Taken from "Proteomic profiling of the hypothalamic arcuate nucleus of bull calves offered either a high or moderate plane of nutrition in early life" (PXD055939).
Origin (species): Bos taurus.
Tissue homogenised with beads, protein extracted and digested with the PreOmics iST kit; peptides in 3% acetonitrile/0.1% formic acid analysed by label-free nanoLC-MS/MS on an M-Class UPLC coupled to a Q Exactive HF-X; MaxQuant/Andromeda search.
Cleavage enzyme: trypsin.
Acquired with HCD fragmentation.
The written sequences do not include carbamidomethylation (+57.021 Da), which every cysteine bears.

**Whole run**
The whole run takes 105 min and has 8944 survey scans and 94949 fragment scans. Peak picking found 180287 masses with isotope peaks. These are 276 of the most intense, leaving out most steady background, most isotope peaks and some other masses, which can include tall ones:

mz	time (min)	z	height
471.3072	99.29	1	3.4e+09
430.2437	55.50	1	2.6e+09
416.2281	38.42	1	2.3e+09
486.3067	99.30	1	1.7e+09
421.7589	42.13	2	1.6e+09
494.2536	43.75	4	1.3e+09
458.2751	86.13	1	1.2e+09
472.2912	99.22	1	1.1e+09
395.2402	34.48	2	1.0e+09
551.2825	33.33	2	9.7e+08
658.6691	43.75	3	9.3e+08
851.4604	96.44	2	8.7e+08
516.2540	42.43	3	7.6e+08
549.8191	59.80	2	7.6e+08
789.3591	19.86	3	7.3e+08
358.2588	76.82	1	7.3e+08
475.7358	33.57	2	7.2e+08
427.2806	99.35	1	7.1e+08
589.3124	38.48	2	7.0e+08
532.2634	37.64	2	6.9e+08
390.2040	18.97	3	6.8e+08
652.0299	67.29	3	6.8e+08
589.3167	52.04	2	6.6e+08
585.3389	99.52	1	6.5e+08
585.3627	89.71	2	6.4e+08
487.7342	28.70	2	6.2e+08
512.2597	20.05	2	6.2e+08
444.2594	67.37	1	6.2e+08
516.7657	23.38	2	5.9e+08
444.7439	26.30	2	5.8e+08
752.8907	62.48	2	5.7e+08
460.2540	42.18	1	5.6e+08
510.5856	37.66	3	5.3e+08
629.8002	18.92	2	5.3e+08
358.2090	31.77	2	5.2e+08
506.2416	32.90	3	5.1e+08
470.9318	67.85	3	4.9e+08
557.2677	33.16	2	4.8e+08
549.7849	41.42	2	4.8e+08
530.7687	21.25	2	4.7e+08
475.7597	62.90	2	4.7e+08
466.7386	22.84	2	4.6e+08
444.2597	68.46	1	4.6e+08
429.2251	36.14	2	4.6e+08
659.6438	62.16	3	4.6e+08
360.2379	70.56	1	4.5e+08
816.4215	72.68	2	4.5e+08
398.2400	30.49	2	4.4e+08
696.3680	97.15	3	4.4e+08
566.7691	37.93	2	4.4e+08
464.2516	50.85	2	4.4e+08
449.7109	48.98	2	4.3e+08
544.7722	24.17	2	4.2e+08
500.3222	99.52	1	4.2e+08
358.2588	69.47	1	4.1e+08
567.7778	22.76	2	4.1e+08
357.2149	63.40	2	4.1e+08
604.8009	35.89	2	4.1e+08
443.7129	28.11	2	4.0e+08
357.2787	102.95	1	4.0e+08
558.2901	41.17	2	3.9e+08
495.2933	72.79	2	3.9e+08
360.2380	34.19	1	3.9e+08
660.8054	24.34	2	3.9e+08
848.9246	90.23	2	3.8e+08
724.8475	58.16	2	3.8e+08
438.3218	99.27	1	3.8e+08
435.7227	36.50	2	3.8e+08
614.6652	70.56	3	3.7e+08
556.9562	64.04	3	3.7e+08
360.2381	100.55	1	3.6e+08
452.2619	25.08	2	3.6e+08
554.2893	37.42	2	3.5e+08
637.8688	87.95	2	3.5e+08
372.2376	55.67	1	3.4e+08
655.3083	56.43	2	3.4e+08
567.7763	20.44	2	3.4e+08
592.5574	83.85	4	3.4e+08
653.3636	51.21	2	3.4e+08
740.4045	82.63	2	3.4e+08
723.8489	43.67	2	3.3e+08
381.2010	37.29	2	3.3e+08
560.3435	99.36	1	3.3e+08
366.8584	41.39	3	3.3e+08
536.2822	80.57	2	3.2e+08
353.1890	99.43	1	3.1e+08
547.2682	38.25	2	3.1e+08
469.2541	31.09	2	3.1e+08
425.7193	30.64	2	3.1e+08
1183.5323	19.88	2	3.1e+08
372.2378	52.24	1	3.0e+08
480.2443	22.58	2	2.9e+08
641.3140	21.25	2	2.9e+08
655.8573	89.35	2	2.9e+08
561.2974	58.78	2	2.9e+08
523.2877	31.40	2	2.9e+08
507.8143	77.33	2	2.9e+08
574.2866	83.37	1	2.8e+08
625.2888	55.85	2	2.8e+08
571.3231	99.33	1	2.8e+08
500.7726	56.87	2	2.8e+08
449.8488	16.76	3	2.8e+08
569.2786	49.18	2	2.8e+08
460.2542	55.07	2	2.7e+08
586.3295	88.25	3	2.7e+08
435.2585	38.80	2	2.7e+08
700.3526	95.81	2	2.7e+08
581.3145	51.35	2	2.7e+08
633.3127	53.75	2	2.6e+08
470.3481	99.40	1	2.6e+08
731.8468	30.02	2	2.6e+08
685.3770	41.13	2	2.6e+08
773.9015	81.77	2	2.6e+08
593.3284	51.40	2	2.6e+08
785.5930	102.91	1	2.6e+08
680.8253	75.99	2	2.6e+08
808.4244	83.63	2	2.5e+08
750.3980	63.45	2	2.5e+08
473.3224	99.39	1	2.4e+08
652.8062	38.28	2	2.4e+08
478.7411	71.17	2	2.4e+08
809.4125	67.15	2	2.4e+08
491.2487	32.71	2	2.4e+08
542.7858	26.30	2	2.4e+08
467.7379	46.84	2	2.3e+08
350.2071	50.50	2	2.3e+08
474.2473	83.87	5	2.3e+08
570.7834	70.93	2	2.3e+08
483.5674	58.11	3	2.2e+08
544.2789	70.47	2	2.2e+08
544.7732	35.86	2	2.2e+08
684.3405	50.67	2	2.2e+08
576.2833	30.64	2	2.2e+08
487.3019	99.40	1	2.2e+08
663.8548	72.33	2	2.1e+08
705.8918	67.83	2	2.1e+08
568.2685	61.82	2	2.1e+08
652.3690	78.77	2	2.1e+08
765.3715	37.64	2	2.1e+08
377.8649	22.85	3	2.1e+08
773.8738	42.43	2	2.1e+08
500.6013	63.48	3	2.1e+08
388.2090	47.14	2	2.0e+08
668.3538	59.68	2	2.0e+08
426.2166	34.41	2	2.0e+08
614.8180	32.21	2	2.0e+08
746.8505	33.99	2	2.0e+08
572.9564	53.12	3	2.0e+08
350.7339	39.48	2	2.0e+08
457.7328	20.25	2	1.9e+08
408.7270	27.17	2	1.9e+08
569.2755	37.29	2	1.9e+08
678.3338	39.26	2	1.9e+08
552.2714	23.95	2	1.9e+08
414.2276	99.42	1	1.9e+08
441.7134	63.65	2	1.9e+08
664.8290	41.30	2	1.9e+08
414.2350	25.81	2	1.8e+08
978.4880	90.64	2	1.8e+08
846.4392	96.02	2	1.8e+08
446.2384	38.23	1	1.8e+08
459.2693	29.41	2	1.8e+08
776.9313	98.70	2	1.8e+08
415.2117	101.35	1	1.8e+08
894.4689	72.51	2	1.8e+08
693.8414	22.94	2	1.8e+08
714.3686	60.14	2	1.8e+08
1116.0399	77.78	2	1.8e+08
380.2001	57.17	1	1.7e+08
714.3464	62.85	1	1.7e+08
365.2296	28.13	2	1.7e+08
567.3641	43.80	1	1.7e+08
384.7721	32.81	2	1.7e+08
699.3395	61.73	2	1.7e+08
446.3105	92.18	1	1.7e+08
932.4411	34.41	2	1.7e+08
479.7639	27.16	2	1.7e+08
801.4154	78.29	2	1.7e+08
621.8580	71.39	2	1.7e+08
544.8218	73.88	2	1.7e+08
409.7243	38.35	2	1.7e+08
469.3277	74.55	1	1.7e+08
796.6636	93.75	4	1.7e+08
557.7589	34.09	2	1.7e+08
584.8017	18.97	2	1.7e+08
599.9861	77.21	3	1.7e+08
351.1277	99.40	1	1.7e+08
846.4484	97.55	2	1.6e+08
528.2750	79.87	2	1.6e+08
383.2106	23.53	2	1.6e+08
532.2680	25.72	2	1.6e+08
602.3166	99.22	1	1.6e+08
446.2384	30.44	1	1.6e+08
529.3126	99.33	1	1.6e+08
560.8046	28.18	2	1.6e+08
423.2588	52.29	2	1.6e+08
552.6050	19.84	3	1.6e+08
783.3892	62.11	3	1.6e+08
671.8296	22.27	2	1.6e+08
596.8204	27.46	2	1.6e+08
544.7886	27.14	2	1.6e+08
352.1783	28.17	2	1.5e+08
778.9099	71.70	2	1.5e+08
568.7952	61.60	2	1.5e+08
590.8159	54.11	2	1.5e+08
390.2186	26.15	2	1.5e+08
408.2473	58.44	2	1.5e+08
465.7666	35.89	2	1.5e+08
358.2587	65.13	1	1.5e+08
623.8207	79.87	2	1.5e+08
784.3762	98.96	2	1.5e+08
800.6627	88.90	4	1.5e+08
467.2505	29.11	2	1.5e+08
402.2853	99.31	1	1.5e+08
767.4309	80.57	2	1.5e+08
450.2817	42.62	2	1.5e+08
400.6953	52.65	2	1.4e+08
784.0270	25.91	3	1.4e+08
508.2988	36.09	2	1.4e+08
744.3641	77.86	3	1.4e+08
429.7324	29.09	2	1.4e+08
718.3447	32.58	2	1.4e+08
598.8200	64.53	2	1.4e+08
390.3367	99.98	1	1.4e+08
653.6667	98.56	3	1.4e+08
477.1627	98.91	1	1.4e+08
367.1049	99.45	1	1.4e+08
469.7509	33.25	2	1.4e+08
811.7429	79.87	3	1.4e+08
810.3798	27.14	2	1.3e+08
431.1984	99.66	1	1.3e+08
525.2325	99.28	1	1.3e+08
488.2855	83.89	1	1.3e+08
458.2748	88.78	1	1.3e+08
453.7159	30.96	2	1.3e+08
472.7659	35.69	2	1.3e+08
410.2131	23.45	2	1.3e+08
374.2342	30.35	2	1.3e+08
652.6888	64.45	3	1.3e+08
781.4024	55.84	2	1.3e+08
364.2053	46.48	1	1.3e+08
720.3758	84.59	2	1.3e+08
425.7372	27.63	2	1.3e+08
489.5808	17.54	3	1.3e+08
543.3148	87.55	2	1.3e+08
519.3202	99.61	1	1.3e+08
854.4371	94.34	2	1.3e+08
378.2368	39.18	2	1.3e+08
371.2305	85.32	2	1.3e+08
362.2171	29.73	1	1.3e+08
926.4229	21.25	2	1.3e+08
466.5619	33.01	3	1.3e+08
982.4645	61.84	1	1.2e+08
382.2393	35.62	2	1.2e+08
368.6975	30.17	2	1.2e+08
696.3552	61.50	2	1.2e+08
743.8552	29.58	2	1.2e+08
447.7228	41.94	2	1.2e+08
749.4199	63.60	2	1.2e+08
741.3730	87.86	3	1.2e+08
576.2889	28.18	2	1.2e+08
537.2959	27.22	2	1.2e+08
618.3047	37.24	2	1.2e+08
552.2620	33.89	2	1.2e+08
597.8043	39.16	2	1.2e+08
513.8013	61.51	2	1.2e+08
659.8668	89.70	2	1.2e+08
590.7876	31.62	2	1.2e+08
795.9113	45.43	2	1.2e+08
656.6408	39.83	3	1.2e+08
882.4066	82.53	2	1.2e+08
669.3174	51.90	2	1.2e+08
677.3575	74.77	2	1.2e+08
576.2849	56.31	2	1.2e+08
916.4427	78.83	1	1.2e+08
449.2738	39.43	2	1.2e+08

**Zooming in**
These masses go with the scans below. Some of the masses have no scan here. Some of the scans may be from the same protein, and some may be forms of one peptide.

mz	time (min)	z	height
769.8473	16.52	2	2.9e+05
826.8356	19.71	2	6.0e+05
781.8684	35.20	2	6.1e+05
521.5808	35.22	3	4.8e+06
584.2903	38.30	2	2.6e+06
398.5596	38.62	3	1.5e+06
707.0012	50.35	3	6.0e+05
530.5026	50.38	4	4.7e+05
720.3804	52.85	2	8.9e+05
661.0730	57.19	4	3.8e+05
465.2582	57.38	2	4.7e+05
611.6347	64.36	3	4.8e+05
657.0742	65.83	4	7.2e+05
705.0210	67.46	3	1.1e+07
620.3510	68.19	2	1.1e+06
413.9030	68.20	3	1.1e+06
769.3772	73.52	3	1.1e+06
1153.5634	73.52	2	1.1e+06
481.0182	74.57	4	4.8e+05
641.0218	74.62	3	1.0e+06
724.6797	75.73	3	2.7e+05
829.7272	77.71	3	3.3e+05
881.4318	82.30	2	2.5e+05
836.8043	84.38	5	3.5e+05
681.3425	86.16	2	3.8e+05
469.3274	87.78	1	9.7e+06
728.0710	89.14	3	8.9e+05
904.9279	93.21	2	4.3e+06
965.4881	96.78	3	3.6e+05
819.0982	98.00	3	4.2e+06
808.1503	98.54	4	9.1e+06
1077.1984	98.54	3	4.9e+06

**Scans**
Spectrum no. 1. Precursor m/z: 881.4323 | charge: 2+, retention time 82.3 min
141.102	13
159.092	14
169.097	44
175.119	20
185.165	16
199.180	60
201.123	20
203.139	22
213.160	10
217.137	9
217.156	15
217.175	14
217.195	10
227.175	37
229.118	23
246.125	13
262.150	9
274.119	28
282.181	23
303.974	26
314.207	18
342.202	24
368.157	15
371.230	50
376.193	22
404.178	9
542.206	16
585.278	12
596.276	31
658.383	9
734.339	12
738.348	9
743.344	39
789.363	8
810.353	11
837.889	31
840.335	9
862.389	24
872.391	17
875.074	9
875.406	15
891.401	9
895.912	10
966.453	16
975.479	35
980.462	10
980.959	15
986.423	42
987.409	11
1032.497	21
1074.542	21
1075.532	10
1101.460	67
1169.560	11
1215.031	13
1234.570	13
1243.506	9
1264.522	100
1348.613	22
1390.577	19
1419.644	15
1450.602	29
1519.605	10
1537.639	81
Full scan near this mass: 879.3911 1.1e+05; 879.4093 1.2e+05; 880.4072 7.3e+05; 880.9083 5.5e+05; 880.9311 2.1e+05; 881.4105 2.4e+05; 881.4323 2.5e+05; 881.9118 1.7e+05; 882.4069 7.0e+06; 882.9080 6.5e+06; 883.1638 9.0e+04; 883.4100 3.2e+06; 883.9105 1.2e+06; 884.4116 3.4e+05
Proposed peptides:
- DLLANCVIQDDLESR picked at isotope +1 [99%]
What each peak is:
  975.48 y8
  342.20 b3
  862.39 y7
  229.12 b2
  1348.61 y11
  1074.54 y9
  201.12 a2
  175.12 y1
  314.21 a3
  1419.64 y12
  1234.57 y10
  262.15 y2

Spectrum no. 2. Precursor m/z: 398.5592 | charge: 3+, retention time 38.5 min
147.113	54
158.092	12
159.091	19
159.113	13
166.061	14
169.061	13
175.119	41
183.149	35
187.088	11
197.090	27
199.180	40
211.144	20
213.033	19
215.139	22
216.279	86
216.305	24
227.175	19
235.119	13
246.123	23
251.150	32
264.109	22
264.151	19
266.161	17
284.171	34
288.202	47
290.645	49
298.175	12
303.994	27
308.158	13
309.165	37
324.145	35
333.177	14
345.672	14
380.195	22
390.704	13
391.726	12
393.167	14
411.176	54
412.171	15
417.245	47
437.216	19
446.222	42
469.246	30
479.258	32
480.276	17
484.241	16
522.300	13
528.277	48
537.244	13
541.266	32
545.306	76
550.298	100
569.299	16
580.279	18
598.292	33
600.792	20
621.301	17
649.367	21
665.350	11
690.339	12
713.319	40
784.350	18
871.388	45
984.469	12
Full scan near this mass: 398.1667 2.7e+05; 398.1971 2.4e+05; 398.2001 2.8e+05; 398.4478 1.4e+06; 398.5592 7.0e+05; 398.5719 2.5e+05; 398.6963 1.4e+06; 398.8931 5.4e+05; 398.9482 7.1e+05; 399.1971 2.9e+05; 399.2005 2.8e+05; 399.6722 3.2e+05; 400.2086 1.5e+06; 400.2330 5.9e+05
Proposed peptides:
- IHEVAVQELR [99%]
What each peak is:
  550.30 b5
  545.31 y4
  528.28 y4-NH3
  417.25 y3
  288.20 y2
  175.12 y1
  251.15 b2
  479.26 b4
  380.20 b3
  649.37 b6
  437.22 int. HEVA
  264.15 y4-H2O(2+)
  522.30 a5
  158.09 y1-NH3
Probable co-eluting peptide: VSWHPLSADEGQHK (4+), giving y1 147.11, y2 284.17, y5 598.29, y6 713.32, y8 871.39, y9 984.47

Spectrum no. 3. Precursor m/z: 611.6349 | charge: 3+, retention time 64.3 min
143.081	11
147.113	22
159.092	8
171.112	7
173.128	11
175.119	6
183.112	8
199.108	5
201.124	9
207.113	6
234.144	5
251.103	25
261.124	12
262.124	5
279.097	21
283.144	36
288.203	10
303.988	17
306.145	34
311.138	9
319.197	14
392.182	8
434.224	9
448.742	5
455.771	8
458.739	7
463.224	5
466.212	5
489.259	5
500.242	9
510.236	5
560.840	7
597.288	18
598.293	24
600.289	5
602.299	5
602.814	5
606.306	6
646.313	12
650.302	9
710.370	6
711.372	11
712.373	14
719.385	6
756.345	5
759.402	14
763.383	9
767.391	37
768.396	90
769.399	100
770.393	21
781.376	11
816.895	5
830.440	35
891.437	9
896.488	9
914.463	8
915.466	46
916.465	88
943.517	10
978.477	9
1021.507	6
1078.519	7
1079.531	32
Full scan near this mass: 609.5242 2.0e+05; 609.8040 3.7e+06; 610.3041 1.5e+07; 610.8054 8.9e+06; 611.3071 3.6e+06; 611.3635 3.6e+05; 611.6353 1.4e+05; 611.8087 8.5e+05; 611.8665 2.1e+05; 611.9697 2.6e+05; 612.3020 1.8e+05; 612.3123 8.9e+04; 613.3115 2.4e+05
Proposed peptides:
- AQAELENVSGALSEAESK [90%]
What each peak is:
  147.11 y1
  650.30 y6
  763.38 y7
  978.48 y10
  434.22 y4
  891.44 y9
  756.35 b7
  234.14 y2
Probable co-eluting peptide: AAYFGIYDTAK (2+), giving b2 143.08, b3 306.15, y3 319.20, b5 510.24, y5 597.29, y6 710.37, y7 767.39, y8 914.46

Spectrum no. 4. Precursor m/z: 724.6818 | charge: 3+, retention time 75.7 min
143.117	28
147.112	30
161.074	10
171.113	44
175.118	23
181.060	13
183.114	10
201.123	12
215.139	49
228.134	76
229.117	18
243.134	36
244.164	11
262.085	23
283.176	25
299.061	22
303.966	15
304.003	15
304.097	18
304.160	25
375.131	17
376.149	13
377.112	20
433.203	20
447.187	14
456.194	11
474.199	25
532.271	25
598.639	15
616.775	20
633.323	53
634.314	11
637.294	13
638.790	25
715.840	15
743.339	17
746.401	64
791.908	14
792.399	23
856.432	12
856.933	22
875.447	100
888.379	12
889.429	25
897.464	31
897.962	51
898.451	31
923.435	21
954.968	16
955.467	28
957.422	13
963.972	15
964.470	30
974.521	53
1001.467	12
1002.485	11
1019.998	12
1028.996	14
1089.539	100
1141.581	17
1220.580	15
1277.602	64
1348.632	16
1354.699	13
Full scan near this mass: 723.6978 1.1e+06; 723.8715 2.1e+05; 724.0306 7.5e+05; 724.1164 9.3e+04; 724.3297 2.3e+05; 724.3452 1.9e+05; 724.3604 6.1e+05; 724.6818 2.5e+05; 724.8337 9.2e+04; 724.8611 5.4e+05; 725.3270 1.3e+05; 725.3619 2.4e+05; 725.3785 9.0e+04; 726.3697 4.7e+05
Proposed peptides:
- NM[+15.9949]DPLNDNVATLLHQSTDR picked at isotope +2 [85%]
- none of these [15%]
What each peak is:
  897.96 y16(2+) isotope
  897.46 y16(2+)
  955.47 y17(2+) isotope
  262.09 b2
  792.40 y14(2+)
  175.12 y1
  377.11 b3
  743.34 y6
  1141.58 y10
  954.97 y17(2+)
  598.64 y16(3+)
  1354.70 y12
  637.29 b6-CH4SO
  856.43 y7

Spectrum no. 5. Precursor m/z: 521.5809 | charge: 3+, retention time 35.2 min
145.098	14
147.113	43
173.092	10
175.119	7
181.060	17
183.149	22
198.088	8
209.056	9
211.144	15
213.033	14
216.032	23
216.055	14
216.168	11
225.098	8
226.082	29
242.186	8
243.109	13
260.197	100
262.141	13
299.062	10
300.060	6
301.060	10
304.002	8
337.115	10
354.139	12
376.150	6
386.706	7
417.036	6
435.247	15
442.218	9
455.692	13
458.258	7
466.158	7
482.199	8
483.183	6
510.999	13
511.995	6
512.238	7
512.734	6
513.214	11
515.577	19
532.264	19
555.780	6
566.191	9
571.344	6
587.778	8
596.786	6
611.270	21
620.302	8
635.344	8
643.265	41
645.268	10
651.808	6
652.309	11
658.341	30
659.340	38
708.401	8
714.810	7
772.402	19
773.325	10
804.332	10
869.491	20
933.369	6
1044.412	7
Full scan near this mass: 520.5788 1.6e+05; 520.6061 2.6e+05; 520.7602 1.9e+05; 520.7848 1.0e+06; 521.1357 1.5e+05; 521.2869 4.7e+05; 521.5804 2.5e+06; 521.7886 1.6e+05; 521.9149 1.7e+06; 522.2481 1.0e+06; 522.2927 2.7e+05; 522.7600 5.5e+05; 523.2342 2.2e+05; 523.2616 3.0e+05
Proposed peptides:
- QNQEYQHLM[+15.9949]DIK [99%]
What each peak is:
  260.20 y2
  147.11 y1
  643.27 b10-H2O(2+)
  226.08 b2-NH3
  515.58 precursor-H2O(3+)
  772.40 y6
  532.26 y8(2+)
  455.69 b7-H2O(2+)
  243.11 b2
  354.14 b3-NH3
  513.21 int. HLM[+15.9949]D
  652.31 y10-NH3(2+)
  645.27 b5-H2O
  773.33 b6-H2O
  442.22 y7-NH3(2+)
  225.10 b2-H2O
  635.34 y5
  482.20 b4-H2O
  708.40 y6-CH4SO
  242.19 y2-H2O
  587.78 y9-H2O(2+)
  458.26 y4-CH4SO
  386.71 y6(2+)
  512.24 b8-H2O(2+)
  596.79 y9(2+)
  651.81 y10-H2O(2+)
  483.18 b4-NH3
  571.34 y5-CH4SO

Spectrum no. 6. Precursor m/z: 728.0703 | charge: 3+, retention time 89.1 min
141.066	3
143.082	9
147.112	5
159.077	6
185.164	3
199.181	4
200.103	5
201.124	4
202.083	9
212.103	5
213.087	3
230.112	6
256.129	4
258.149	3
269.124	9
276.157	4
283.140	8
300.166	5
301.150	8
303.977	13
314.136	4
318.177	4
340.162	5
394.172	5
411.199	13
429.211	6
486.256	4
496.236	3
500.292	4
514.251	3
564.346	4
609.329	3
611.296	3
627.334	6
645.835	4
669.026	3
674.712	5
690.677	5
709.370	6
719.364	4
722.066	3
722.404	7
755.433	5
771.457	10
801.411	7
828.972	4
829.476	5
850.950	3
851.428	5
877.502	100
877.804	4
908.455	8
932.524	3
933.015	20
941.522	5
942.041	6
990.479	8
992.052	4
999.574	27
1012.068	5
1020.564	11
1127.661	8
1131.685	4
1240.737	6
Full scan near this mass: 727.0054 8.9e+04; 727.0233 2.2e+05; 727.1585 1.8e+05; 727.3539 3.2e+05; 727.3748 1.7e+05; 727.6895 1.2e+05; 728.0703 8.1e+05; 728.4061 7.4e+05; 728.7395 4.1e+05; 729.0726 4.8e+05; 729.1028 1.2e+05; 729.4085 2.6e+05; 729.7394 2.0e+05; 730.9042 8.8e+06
Proposed peptides:
- AAGTQPDTSILKPELLSAIEK [99%]
What each peak is:
  877.50 y16(2+)
  999.57 y9
  933.02 y17-NH3(2+)
  411.20 b5-H2O
  1020.56 y19(2+)
  771.46 y14(2+)
  143.08 b2
  1127.66 y10
  283.14 b4-H2O
  301.15 b4
  722.40 precursor-NH3(3+)
  1240.74 y11
  429.21 b5
  159.08 int. GT
  230.11 int. TQ
  627.33 int. PDTSIL
  147.11 y1
  212.10 int. TQ-H2O
  829.48 y15(2+) isotope
  200.10 b3
  941.52 y17(2+)
  276.16 y2
  992.05 y18(2+)
  500.29 y9(2+)
  201.12 int. SI
  314.14 int. PDT
  564.35 y10(2+)
  828.97 y15(2+)
  514.25 int. PDTSI
  932.52 y17-H2O(2+)
  258.15 y2-H2O
  722.07 precursor-H2O(3+)
  213.09 int. PD
  141.07 int. GT-H2O

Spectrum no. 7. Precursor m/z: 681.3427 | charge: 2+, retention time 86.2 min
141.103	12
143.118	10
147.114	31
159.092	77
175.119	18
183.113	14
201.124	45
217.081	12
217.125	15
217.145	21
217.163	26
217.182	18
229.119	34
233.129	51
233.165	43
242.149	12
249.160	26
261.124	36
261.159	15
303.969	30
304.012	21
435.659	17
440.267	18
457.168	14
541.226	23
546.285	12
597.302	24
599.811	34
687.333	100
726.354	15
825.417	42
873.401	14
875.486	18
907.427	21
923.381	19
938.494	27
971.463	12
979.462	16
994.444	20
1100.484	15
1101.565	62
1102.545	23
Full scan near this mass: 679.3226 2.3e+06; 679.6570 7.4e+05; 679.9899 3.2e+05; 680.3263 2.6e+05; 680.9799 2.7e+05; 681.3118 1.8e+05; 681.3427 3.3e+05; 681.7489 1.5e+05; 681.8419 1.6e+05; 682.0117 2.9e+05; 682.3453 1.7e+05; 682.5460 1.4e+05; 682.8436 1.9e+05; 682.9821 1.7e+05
Proposed peptides:
- YPYIVEWYTK [99%]
What each peak is:
  159.09 imm(W)
  1101.57 y8
  233.13 a2
  825.42 y6
  261.12 b2
  599.81 y9(2+)
  147.11 y1
  938.49 y7
  597.30 y4
  726.35 y5

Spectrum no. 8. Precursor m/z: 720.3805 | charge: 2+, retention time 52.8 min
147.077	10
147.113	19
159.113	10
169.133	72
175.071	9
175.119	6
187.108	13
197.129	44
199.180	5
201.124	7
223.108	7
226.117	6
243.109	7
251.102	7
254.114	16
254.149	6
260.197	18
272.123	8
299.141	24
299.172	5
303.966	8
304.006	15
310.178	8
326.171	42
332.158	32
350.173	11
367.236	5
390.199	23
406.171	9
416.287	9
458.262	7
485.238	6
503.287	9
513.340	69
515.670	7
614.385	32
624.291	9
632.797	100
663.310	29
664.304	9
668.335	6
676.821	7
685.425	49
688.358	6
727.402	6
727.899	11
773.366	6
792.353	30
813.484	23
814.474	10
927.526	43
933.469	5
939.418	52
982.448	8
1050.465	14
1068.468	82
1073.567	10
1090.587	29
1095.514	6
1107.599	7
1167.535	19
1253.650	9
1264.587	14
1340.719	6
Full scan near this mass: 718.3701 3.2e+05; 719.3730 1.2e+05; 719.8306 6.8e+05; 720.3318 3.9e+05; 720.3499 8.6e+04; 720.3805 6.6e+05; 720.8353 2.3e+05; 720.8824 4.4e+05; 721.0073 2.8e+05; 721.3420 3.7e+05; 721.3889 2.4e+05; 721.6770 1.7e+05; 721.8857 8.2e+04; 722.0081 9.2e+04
Proposed peptides:
- VSYYNQATPGVLK [99%]
What each peak is:
  513.34 y5
  685.43 y7
  927.53 y9
  332.16 b3-H2O
  614.39 y6
  1090.59 y10
  813.48 y8
  147.11 y1
  260.20 y2
  187.11 b2
  350.17 b3
  159.11 a2
  1073.57 y10-NH3
  416.29 y4
  406.17 int. YNQ
  1253.65 y11
  254.15 int. PGV
  367.24 int. PGVL
Probable co-eluting peptide: SSPVEFECINEK (2+), giving b2 175.07, b3 272.12, y3 390.20, y5 663.31, y6 792.35, y7 939.42, y8 1068.47, y9 1167.54, y10 1264.59

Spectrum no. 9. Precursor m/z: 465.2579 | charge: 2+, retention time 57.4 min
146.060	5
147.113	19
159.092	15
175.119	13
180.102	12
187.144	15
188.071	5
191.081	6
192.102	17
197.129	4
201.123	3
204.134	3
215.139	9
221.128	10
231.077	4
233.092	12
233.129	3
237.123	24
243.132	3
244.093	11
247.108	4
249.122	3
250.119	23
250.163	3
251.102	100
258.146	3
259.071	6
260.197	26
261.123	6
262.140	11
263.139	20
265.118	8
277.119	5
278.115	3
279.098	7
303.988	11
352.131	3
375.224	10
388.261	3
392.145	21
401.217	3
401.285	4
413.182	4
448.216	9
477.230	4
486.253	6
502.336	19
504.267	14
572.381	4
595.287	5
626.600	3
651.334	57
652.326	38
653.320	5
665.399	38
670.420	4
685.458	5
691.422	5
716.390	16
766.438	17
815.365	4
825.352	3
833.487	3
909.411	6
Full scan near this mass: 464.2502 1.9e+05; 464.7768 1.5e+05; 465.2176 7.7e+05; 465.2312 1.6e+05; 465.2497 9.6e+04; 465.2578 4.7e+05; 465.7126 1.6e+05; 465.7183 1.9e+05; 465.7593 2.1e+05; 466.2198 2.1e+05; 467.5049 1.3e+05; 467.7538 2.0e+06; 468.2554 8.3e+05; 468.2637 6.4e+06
Proposed peptides:
- YTYTLLR [99%]
What each peak is:
  665.40 y5
  237.12 a2
  502.34 y4
  766.44 y6
  175.12 y1
  265.12 b2
  401.29 y3
  247.11 b2-H2O

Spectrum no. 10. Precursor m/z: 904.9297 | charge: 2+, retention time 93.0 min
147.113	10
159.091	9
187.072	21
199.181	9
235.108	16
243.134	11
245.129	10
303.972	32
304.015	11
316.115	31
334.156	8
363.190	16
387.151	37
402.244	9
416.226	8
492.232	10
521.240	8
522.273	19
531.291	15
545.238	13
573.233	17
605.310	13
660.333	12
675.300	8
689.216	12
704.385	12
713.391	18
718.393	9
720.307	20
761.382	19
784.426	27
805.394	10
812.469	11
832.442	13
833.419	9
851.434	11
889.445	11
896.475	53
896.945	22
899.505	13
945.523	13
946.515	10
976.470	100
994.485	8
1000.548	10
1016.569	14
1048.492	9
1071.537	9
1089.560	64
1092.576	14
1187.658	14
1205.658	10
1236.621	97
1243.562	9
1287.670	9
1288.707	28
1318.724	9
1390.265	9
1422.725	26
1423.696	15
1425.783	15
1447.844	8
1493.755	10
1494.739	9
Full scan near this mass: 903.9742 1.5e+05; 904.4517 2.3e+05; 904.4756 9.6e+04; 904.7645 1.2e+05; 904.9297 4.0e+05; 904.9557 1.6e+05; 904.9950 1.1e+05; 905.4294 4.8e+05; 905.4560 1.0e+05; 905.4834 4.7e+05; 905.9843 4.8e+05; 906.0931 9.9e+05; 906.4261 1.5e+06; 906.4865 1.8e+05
Proposed peptides:
- DAEAWFISQTEELNR [99%]
What each peak is:
  976.47 y8
  1236.62 y10
  1089.56 y9
  387.15 b4
  316.12 b3
  1422.73 y11
  187.07 b2
  720.31 b6
  761.38 y6
  573.23 b5
  531.29 y4
  545.24 a5
  660.33 y5
  889.45 y7
  1493.76 y12
  402.24 y3
  1071.54 y9-H2O
  159.09 imm(W)
  1048.49 b9
  334.16 int. WF
Probable co-eluting peptide: LEAAHTDLLQLLESEK (2+), giving y1 147.11, b2 243.13, y3 363.19, y4 492.23, b5 522.27, b8 851.43, b10 1092.58, y10 1187.66, b11 1205.66, y11 1288.71

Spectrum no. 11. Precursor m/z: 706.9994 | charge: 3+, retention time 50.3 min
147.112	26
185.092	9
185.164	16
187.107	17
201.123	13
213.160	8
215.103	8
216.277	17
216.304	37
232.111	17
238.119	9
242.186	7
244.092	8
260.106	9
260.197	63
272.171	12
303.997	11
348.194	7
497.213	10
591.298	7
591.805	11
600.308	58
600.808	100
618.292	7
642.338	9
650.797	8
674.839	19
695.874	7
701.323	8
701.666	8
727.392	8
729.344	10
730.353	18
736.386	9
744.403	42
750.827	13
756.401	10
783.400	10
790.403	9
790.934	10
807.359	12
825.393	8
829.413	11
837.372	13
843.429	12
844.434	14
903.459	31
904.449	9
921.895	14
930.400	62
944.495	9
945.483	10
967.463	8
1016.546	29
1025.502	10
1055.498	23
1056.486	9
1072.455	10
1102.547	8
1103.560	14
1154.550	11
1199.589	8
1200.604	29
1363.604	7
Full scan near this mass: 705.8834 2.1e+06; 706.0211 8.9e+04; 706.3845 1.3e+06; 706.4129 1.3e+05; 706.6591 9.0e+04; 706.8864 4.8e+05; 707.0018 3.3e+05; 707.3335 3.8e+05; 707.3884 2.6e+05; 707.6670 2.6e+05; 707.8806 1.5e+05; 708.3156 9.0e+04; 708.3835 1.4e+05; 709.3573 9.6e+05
Proposed peptides:
- ADTERQNQEYQHLMDIK [90%]
What each peak is:
  260.20 y2
  930.40 b15(2+)
  147.11 y1
  921.90 b15-NH3(2+)
  750.83 b12(2+)
  807.36 b13(2+)
  756.40 y6
  1072.46 b9
  497.21 int. HLMD
  701.32 b6
  1363.60 b11
  242.19 y2-H2O

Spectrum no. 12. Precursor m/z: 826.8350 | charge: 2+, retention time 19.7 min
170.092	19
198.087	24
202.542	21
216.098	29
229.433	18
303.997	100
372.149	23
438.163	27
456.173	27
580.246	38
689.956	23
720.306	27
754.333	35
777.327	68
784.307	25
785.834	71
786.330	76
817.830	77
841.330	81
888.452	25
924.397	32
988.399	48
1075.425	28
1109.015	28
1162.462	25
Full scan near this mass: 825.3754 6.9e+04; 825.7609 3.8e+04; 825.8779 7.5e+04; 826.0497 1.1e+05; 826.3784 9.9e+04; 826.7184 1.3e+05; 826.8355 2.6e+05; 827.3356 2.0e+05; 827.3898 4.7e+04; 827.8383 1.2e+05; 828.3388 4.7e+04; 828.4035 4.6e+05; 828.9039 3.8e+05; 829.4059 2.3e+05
Proposed peptides:
- QSSSTSSFGGM[+15.9949]GGGSM[+15.9949]R [90%]
What each peak is:
  841.33 y9
  817.83 precursor-H2O(2+)
  777.33 y9-CH4SO
  988.40 y10
  580.25 y6
  924.40 y10-CH4SO
  216.10 b2
  1075.43 y11
  720.31 y8-CH4SO
  1162.46 y12
  784.31 y8
  198.09 b2-H2O
  372.15 b4-H2O

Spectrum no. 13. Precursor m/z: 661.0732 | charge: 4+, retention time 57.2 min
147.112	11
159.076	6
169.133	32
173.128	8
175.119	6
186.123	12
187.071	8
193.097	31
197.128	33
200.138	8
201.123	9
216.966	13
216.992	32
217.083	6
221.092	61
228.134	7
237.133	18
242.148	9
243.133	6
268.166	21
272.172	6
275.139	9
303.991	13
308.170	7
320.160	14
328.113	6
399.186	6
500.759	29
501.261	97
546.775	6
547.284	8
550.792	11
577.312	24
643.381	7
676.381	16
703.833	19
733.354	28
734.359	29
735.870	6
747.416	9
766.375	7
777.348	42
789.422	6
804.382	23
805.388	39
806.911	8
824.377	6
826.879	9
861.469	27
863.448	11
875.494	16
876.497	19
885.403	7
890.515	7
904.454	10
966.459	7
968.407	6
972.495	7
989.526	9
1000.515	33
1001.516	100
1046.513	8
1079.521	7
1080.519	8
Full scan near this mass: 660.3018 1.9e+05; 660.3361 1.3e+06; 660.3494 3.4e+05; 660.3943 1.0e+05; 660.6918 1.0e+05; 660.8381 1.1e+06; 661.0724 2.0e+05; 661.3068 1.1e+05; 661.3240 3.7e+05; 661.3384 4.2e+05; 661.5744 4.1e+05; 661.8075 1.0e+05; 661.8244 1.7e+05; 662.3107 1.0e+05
Proposed peptides:
- VHAIQCDVRDPDM[+15.9949]VQNAVSETIK [99%]
What each peak is:
  777.35 b13(2+)
  861.47 y8
  577.31 y5
  703.83 b12(2+)
  237.13 b2
  676.38 y6
  147.11 y1
  747.42 y7
  826.88 b14(2+)
  989.53 y9
  1080.52 b9 isotope
  972.50 y9-NH3
  1079.52 b9
  308.17 b3
  824.38 b7

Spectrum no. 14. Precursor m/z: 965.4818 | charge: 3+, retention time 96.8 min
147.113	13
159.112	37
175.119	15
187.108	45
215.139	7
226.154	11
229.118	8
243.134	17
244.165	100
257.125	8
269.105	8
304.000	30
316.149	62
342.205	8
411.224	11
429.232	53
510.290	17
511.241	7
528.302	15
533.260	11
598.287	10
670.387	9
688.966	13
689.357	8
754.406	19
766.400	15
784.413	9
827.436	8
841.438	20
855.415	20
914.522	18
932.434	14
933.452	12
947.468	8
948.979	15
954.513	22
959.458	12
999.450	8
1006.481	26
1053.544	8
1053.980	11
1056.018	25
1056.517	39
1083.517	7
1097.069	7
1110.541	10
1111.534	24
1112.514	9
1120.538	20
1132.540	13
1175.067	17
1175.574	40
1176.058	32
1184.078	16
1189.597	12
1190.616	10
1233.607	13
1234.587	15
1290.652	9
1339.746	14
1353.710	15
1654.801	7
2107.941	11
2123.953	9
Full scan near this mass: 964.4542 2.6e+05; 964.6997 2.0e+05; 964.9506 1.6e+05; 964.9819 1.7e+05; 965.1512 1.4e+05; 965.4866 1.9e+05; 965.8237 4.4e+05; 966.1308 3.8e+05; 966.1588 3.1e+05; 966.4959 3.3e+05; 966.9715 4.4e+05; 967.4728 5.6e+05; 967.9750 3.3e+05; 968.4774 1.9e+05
Proposed peptides:
- SVELVQQVDEDDAIYHVISPALGGDPK [99%]
What each peak is:
  244.17 y2
  316.15 b3
  429.23 b4
  187.11 b2
  1175.57 y22-NH3(2+)
  1056.52 y20(2+) isotope
  159.11 a2
  1006.48 y19(2+)
  1056.02 y20(2+)
  1111.53 y21-NH3(2+)
  954.51 y10
  841.44 y9
  754.41 y8
  1175.07 y22-H2O(2+)
  510.29 b5-H2O
  243.13 int. EL
  1184.08 y22(2+)
  948.98 y18(2+)
  528.30 b5
  766.40 b7-H2O
  1353.71 y13
  1233.61 y23(2+)
  147.11 y1
  226.15 y2-H2O
  411.22 b4-H2O
  1110.54 b10-NH3
  784.41 b7
  229.12 int. VE
  257.13 int. QQ
  215.14 int. EL-CO

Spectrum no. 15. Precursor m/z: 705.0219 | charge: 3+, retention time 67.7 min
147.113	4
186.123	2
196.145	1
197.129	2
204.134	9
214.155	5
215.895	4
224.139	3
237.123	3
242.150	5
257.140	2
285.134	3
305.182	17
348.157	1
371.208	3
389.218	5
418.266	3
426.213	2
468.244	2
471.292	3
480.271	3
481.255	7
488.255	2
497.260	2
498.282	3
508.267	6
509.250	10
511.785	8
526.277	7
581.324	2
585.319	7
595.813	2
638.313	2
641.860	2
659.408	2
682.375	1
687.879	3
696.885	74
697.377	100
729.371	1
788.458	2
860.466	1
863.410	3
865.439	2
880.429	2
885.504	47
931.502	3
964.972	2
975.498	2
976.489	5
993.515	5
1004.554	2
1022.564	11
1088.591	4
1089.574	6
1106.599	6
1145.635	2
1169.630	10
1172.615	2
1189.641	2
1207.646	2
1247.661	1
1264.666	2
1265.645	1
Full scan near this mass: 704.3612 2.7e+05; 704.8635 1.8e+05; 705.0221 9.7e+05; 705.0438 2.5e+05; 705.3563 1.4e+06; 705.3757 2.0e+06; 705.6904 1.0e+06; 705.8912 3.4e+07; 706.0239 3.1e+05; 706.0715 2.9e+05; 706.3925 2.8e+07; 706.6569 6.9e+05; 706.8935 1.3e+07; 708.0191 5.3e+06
Proposed peptides:
- ALEAEAAGLREQLDEEAAAR [60%]
- none of these [40%]
What each peak is:
  371.21 y4-NH3
  863.41 b16(2+)
  638.31 b7-H2O
  964.97 y18(2+)
  729.37 y13(2+)
Probable co-eluting peptide: QLFHPEQLITGK (2+), giving y1 147.11, y2 204.13, b2 242.15, y3 305.18, b3 389.22, y4 418.27, b4 526.28, y6 659.41, b7 880.43, y8 885.50, b8 993.52, y9 1022.56, b9 1106.60, y10 1169.63, b10 1207.65, b11 1264.67

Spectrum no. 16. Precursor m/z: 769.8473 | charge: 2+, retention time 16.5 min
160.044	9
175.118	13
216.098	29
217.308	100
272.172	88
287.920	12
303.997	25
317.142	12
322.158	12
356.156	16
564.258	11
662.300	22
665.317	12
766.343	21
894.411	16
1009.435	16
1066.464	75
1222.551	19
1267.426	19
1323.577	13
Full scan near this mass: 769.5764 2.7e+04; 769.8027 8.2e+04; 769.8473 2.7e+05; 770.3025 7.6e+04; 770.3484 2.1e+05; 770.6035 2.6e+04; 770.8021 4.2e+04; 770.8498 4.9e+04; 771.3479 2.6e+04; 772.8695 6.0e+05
Proposed peptides:
- SQTGVGDQTTQNM[+15.9949]R [99%]
What each peak is:
  1066.46 y9
  216.10 b2
  662.30 y12(2+)
  766.34 y6
  1222.55 y11
  894.41 y7
  1009.44 y8
  356.16 b4-H2O
  175.12 y1
  1323.58 y12
  322.16 y2
  317.14 b3
  564.26 y4

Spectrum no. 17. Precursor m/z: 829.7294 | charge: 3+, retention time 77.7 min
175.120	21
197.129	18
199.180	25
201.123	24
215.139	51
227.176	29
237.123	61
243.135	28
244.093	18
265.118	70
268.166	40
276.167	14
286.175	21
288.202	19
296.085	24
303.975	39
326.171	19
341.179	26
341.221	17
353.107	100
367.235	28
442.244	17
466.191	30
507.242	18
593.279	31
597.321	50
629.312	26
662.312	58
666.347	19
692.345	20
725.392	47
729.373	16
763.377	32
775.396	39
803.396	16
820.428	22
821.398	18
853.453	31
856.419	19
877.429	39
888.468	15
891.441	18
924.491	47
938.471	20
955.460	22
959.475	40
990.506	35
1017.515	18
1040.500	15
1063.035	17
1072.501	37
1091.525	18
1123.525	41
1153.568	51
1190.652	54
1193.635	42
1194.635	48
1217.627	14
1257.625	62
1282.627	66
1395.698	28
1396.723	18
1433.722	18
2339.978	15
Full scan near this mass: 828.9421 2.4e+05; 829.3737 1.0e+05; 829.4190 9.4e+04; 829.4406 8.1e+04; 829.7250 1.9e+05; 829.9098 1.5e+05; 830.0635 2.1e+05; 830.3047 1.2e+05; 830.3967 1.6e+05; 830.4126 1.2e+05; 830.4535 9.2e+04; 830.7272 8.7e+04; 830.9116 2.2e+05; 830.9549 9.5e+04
Proposed peptides:
- ELTSM[+15.9949]EAQLHDAQELLQEETR [90%]
What each peak is:
  662.31 y5
  215.14 a2
  775.40 y6
  1072.50 y18(2+)
  243.14 b2
  955.46 y16(2+)
  175.12 y1
  326.17 b3-H2O
  1017.52 y8
  1040.50 y18-CH4SO(2+)
  276.17 y2
Probable co-eluting peptide: TYIEYLNAVTESEK (2+), giving b2 265.12, b4 507.24, y5 593.28, y6 692.35, y8 877.43, y9 990.51, y10 1153.57, y12 1395.70

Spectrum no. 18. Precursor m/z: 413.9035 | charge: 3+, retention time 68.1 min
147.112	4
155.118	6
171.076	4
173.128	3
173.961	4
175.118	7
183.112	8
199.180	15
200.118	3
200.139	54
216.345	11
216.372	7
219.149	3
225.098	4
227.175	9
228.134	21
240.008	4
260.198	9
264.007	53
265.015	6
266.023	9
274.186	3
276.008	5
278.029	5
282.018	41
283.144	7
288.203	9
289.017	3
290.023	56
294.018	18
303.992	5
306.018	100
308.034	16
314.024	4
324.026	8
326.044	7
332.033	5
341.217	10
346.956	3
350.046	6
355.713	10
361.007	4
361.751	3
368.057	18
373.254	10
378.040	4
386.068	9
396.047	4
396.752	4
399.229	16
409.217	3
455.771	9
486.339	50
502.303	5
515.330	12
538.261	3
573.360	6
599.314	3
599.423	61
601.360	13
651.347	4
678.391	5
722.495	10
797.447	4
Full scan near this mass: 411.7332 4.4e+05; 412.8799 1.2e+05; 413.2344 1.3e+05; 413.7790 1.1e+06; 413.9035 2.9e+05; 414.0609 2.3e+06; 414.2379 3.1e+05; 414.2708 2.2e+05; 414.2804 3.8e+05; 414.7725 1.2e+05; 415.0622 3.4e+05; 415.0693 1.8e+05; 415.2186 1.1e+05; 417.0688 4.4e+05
Proposed peptides:
- ESLLSHAIELK [90%]
What each peak is:
  399.23 y7(2+)
  355.71 y6(2+)
  455.77 y8(2+)
  260.20 y2
  573.36 y5
  797.45 y7
  147.11 y1
Probable co-eluting peptide: NLILVVR (2+), giving y1 175.12, b2 228.13, y2 274.19, b3 341.22, y3 373.25, y4 486.34, y5 599.42

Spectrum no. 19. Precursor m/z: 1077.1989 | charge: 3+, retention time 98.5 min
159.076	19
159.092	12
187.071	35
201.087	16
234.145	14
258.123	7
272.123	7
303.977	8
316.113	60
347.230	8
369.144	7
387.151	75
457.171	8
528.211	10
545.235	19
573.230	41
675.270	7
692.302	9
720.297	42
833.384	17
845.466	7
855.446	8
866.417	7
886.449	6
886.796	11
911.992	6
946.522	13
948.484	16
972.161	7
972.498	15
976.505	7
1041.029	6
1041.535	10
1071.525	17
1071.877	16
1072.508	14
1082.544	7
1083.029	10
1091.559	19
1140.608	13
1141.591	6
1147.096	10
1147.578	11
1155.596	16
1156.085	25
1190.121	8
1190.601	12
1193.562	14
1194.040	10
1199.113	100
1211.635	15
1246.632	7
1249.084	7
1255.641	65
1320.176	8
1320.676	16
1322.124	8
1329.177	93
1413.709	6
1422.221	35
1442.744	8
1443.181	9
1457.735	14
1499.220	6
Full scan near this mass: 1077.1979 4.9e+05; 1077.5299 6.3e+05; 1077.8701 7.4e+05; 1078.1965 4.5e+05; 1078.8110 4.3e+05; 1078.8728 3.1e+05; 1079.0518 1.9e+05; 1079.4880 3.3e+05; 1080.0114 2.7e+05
Compared with scan 10, the neutral mass is about 1420.73 Da heavier. The peaks in common include that scan's b2, b3, b4, b5 and b6.
Proposed peptides:
- DAEAWFISQTEELNREVAGHTEQLQISK [99%]
What each peak is:
  1199.11 y21(2+)
  1329.18 y23(2+)
  387.15 b4
  1255.64 y22(2+)
  316.11 b3
  720.30 b6
  573.23 b5
  187.07 b2
  1422.22 y24(2+)
  1091.56 y19(2+)
  545.24 a5
  159.08 a2
  833.38 b7
  1071.53 precursor-NH3(3+)
  1320.68 y23-NH3(2+)
  1155.60 y20(2+)
  201.09 int. AE
  972.50 y25(3+) isotope
  1211.64 y11
  234.15 y2
  1457.74 y25(2+)
  1140.61 y10
  946.52 y8
  159.09 imm(W)
  1190.60 y21-NH3(2+)
  1041.54 y18(2+) isotope
  692.30 a6
  1320.18 y23-H2O(2+)
  347.23 y3
  855.45 y15(2+)
  976.51 y17(2+)
  972.16 y25(3+)
  1082.54 y19-H2O(2+)
  258.12 int. AW
  845.47 y7
  369.14 b4-H2O
  272.12 int. AEA
  1246.63 y22-H2O(2+)
  1041.03 y18(2+)
  1413.71 y24-NH3(2+)
  911.99 y16(2+)

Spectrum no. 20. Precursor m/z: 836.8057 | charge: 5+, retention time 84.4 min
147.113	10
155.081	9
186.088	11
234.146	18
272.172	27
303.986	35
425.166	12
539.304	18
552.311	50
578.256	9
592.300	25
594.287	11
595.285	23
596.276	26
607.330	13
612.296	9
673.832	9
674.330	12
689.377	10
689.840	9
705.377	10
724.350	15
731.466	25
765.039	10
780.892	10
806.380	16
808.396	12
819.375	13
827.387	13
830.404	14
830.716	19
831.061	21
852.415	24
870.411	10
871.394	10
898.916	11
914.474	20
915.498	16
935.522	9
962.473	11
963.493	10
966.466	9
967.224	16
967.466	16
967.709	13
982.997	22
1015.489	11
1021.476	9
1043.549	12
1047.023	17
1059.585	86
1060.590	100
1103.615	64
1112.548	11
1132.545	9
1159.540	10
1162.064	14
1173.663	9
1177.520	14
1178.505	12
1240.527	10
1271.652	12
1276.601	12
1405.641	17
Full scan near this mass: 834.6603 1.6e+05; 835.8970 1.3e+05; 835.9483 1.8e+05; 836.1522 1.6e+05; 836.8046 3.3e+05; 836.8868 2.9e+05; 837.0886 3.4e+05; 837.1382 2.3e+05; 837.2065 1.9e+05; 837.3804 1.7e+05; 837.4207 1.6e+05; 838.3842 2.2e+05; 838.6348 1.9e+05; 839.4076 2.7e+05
Proposed peptides:
- ANEPNNHTEYASIQARPPPVSEDTLTYADLDMVHLNR picked at isotope +1 [60%]
- none of these [40%]
What each peak is:
  592.30 y10(2+)
  539.30 y4
  724.35 y12(2+)
  674.33 y11(2+) isotope
  186.09 b2
  1112.55 y9
  898.92 b16(2+)
  780.89 y13(2+)
  673.83 y11(2+)

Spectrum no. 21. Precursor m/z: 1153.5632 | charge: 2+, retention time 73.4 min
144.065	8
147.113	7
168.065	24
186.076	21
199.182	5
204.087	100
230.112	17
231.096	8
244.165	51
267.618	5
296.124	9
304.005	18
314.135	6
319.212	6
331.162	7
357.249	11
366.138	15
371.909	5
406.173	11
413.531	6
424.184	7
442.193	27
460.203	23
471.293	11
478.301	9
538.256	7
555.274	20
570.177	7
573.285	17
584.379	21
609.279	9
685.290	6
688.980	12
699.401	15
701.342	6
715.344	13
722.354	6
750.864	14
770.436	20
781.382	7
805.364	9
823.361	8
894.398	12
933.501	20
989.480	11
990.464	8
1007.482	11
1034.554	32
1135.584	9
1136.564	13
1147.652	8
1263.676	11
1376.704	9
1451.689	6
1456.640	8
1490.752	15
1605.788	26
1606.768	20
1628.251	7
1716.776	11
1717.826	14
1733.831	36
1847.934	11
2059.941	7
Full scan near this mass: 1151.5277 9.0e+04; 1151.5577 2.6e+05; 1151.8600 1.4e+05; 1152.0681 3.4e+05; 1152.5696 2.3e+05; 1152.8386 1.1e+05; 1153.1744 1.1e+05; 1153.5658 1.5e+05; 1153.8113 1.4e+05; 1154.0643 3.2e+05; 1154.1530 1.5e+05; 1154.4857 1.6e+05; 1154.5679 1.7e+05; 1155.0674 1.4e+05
Proposed peptides:
- ETTQIQDNNDITYADLNLPK [99%]
What each peak is:
  244.17 y2
  1733.83 y15
  1034.55 y9
  442.19 b4-H2O
  1605.79 y14
  460.20 b4
  584.38 y5
  770.44 y7
  555.27 b5-H2O
  933.50 y8
  230.11 int. TQ
  573.29 b5
  1490.75 y13
  699.40 y6
  357.25 y3
  471.29 y4
  1716.78 y15-NH3
  1376.70 y12
  1147.65 y10
  231.10 b2
  147.11 y1
  331.16 int. TTQ
  314.14 b3-H2O
  701.34 b6

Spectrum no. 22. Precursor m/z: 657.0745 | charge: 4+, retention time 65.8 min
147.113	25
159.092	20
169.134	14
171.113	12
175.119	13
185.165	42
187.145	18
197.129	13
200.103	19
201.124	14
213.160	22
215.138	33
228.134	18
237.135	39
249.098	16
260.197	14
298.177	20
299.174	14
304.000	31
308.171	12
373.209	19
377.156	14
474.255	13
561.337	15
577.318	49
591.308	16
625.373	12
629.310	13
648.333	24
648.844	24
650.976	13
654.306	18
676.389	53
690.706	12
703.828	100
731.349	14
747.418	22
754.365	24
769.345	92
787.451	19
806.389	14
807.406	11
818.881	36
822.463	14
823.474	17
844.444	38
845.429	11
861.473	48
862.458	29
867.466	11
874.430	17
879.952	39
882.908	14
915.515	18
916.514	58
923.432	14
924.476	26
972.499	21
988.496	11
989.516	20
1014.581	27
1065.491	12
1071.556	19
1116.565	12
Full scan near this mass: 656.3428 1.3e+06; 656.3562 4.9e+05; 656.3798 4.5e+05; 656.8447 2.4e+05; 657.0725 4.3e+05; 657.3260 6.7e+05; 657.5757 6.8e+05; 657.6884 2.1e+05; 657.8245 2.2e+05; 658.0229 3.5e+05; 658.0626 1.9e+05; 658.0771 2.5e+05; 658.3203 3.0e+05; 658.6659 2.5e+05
Against scan 13, the neutral mass is about 15.99 Da lighter. Recurring here: scan 13's b3, b12(2+), y1, y5, y6, y7, y8 and y9. Shifted by that mass, divided by the ion's charge: that scan's b13(2+) to 769.35, b14(2+) to 818.88.
Proposed peptides:
- VHAIQCDVRDPDMVQNAVSETIK [99%]
What each peak is:
  703.83 b12(2+)
  769.35 b13(2+)
  676.39 y6
  577.32 y5
  861.47 y8
  237.14 b2
  844.44 y8-NH3
  818.88 b14(2+)
  215.14 int. TI
  147.11 y1
  747.42 y7
  972.50 y9-NH3
  989.52 y9
  1071.56 y10-NH3
  228.13 int. VQ
  187.15 int. TI-CO
  260.20 y2
  923.43 b8
  882.91 b15(2+)
  197.13 int. TI-H2O
  171.11 int. AV
  308.17 b3
Probable co-eluting peptide: GAAVNLTLVTPEK (2+), giving b3 200.10, y3 373.21, y4 474.26, y7 787.45, y9 1014.58

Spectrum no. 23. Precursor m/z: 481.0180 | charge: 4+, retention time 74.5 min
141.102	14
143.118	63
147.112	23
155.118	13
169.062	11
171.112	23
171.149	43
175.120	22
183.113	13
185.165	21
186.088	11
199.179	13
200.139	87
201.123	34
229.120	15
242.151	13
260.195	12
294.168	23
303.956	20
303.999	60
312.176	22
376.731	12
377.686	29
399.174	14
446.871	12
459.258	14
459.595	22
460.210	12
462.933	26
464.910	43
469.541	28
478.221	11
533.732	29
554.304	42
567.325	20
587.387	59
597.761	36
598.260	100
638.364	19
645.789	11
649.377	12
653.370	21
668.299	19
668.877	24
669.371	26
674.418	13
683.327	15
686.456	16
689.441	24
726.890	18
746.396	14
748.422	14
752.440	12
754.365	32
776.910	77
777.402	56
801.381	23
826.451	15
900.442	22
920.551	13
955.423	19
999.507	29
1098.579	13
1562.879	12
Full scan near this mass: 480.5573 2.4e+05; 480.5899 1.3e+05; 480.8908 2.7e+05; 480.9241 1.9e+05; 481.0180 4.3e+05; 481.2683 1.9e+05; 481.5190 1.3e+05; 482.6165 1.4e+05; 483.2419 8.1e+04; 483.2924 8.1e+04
Proposed peptides:
- GLVVTDLRAEDVVLEHR [99%]
What each peak is:
  776.91 y13(2+)
  143.12 a2
  554.30 y4
  668.88 y11(2+)
  294.17 y2-H2O
  171.11 b2
  312.18 y2
  175.12 y1
  653.37 y5
  826.45 y14(2+)
  376.73 y6(2+)
  752.44 y6

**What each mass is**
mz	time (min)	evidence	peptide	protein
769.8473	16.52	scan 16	SQTGVGDQTTQNM[+15.9949]R	EXOC4
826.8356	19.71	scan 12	QSSSTSSFGGM[+15.9949]GGGSM[+15.9949]R	KRT19 (or a close relative)
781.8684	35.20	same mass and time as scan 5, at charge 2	QNQEYQHLM[+15.9949]DIK	KRT19 (or a close relative)
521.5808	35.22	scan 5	QNQEYQHLM[+15.9949]DIK	KRT19 (or a close relative)
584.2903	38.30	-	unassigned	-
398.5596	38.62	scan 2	IHEVAVQELR	MYH14
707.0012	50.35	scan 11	ADTERQNQEYQHLMDIK	KRT19 (or a close relative)
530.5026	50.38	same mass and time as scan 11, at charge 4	ADTERQNQEYQHLMDIK	KRT19 (or a close relative)
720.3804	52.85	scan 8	VSYYNQATPGVLK	ACOT11
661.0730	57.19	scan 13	VHAIQCDVRDPDM[+15.9949]VQNAVSETIK	DECR1
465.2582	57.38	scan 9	YTYTLLR	UBXN6
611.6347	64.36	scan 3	AQAELENVSGALSEAESK	MYH14
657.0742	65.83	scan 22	VHAIQCDVRDPDMVQNAVSETIK	DECR1
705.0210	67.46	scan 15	ALEAEAAGLREQLDEEAAAR (uncertain)	MYH14, if the peptide is right
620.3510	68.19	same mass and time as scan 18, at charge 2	ESLLSHAIELK	PLAA
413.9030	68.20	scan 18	ESLLSHAIELK	PLAA
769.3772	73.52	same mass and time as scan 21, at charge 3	ETTQIQDNNDITYADLNLPK	SIRPA
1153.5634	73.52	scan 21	ETTQIQDNNDITYADLNLPK	SIRPA
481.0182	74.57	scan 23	GLVVTDLRAEDVVLEHR	CHID1
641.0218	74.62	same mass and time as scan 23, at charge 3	GLVVTDLRAEDVVLEHR	CHID1
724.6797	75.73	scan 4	NM[+15.9949]DPLNDNVATLLHQSTDR picked at isotope +2	MYH14
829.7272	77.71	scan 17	ELTSM[+15.9949]EAQLHDAQELLQEETR	MYH14
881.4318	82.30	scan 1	DLLANCVIQDDLESR picked at isotope +1	ACOT11
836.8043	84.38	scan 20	ANEPNNHTEYASIQARPPPVSEDTLTYADLDMVHLNR picked at isotope +1 (uncertain)	SIRPA, if the peptide is right
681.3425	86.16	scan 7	YPYIVEWYTK	5'-nucleotidase (A0A3Q1MUV7)
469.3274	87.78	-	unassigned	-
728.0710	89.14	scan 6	AAGTQPDTSILKPELLSAIEK	UBXN6
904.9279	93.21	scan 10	DAEAWFISQTEELNR	KRT19 (or a close relative)
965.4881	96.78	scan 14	SVELVQQVDEDDAIYHVISPALGGDPK	ACOT11
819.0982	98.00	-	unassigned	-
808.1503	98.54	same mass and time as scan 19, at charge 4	DAEAWFISQTEELNREVAGHTEQLQISK	KRT19 (or a close relative)
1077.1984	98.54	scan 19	DAEAWFISQTEELNREVAGHTEQLQISK	KRT19 (or a close relative)

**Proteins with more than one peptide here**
- Scans 1, 8 and 14: 3 peptides of Acyl-coenzyme A thioesterase 11 (ACOT11, A0A3Q1M171). These scans cover residues 220-234, 485-511 and 571-583 of its 621 residues.
- Scans 2, 3, 4 and 17: 4 peptides of Myosin heavy chain 14 (MYH14, A0AAA9S4Q7). These scans cover residues 709-727, 1301-1310, 1397-1414 and 1421-1441 of its 2093 residues. Scan 15 may belong here too.
- Scans 5, 10, 11, 12 and 19: 5 peptides of Keratin, type I cytoskeletal 19 (KRT19, P08728). These scans cover residues 8-24, 265-292 and 353-369 of its 399 residues.
- Scans 6 and 9: 2 peptides of UBX domain-containing protein 6 (UBXN6, Q2KIJ6). These scans cover residues 334-340 and 420-440 of its 441 residues.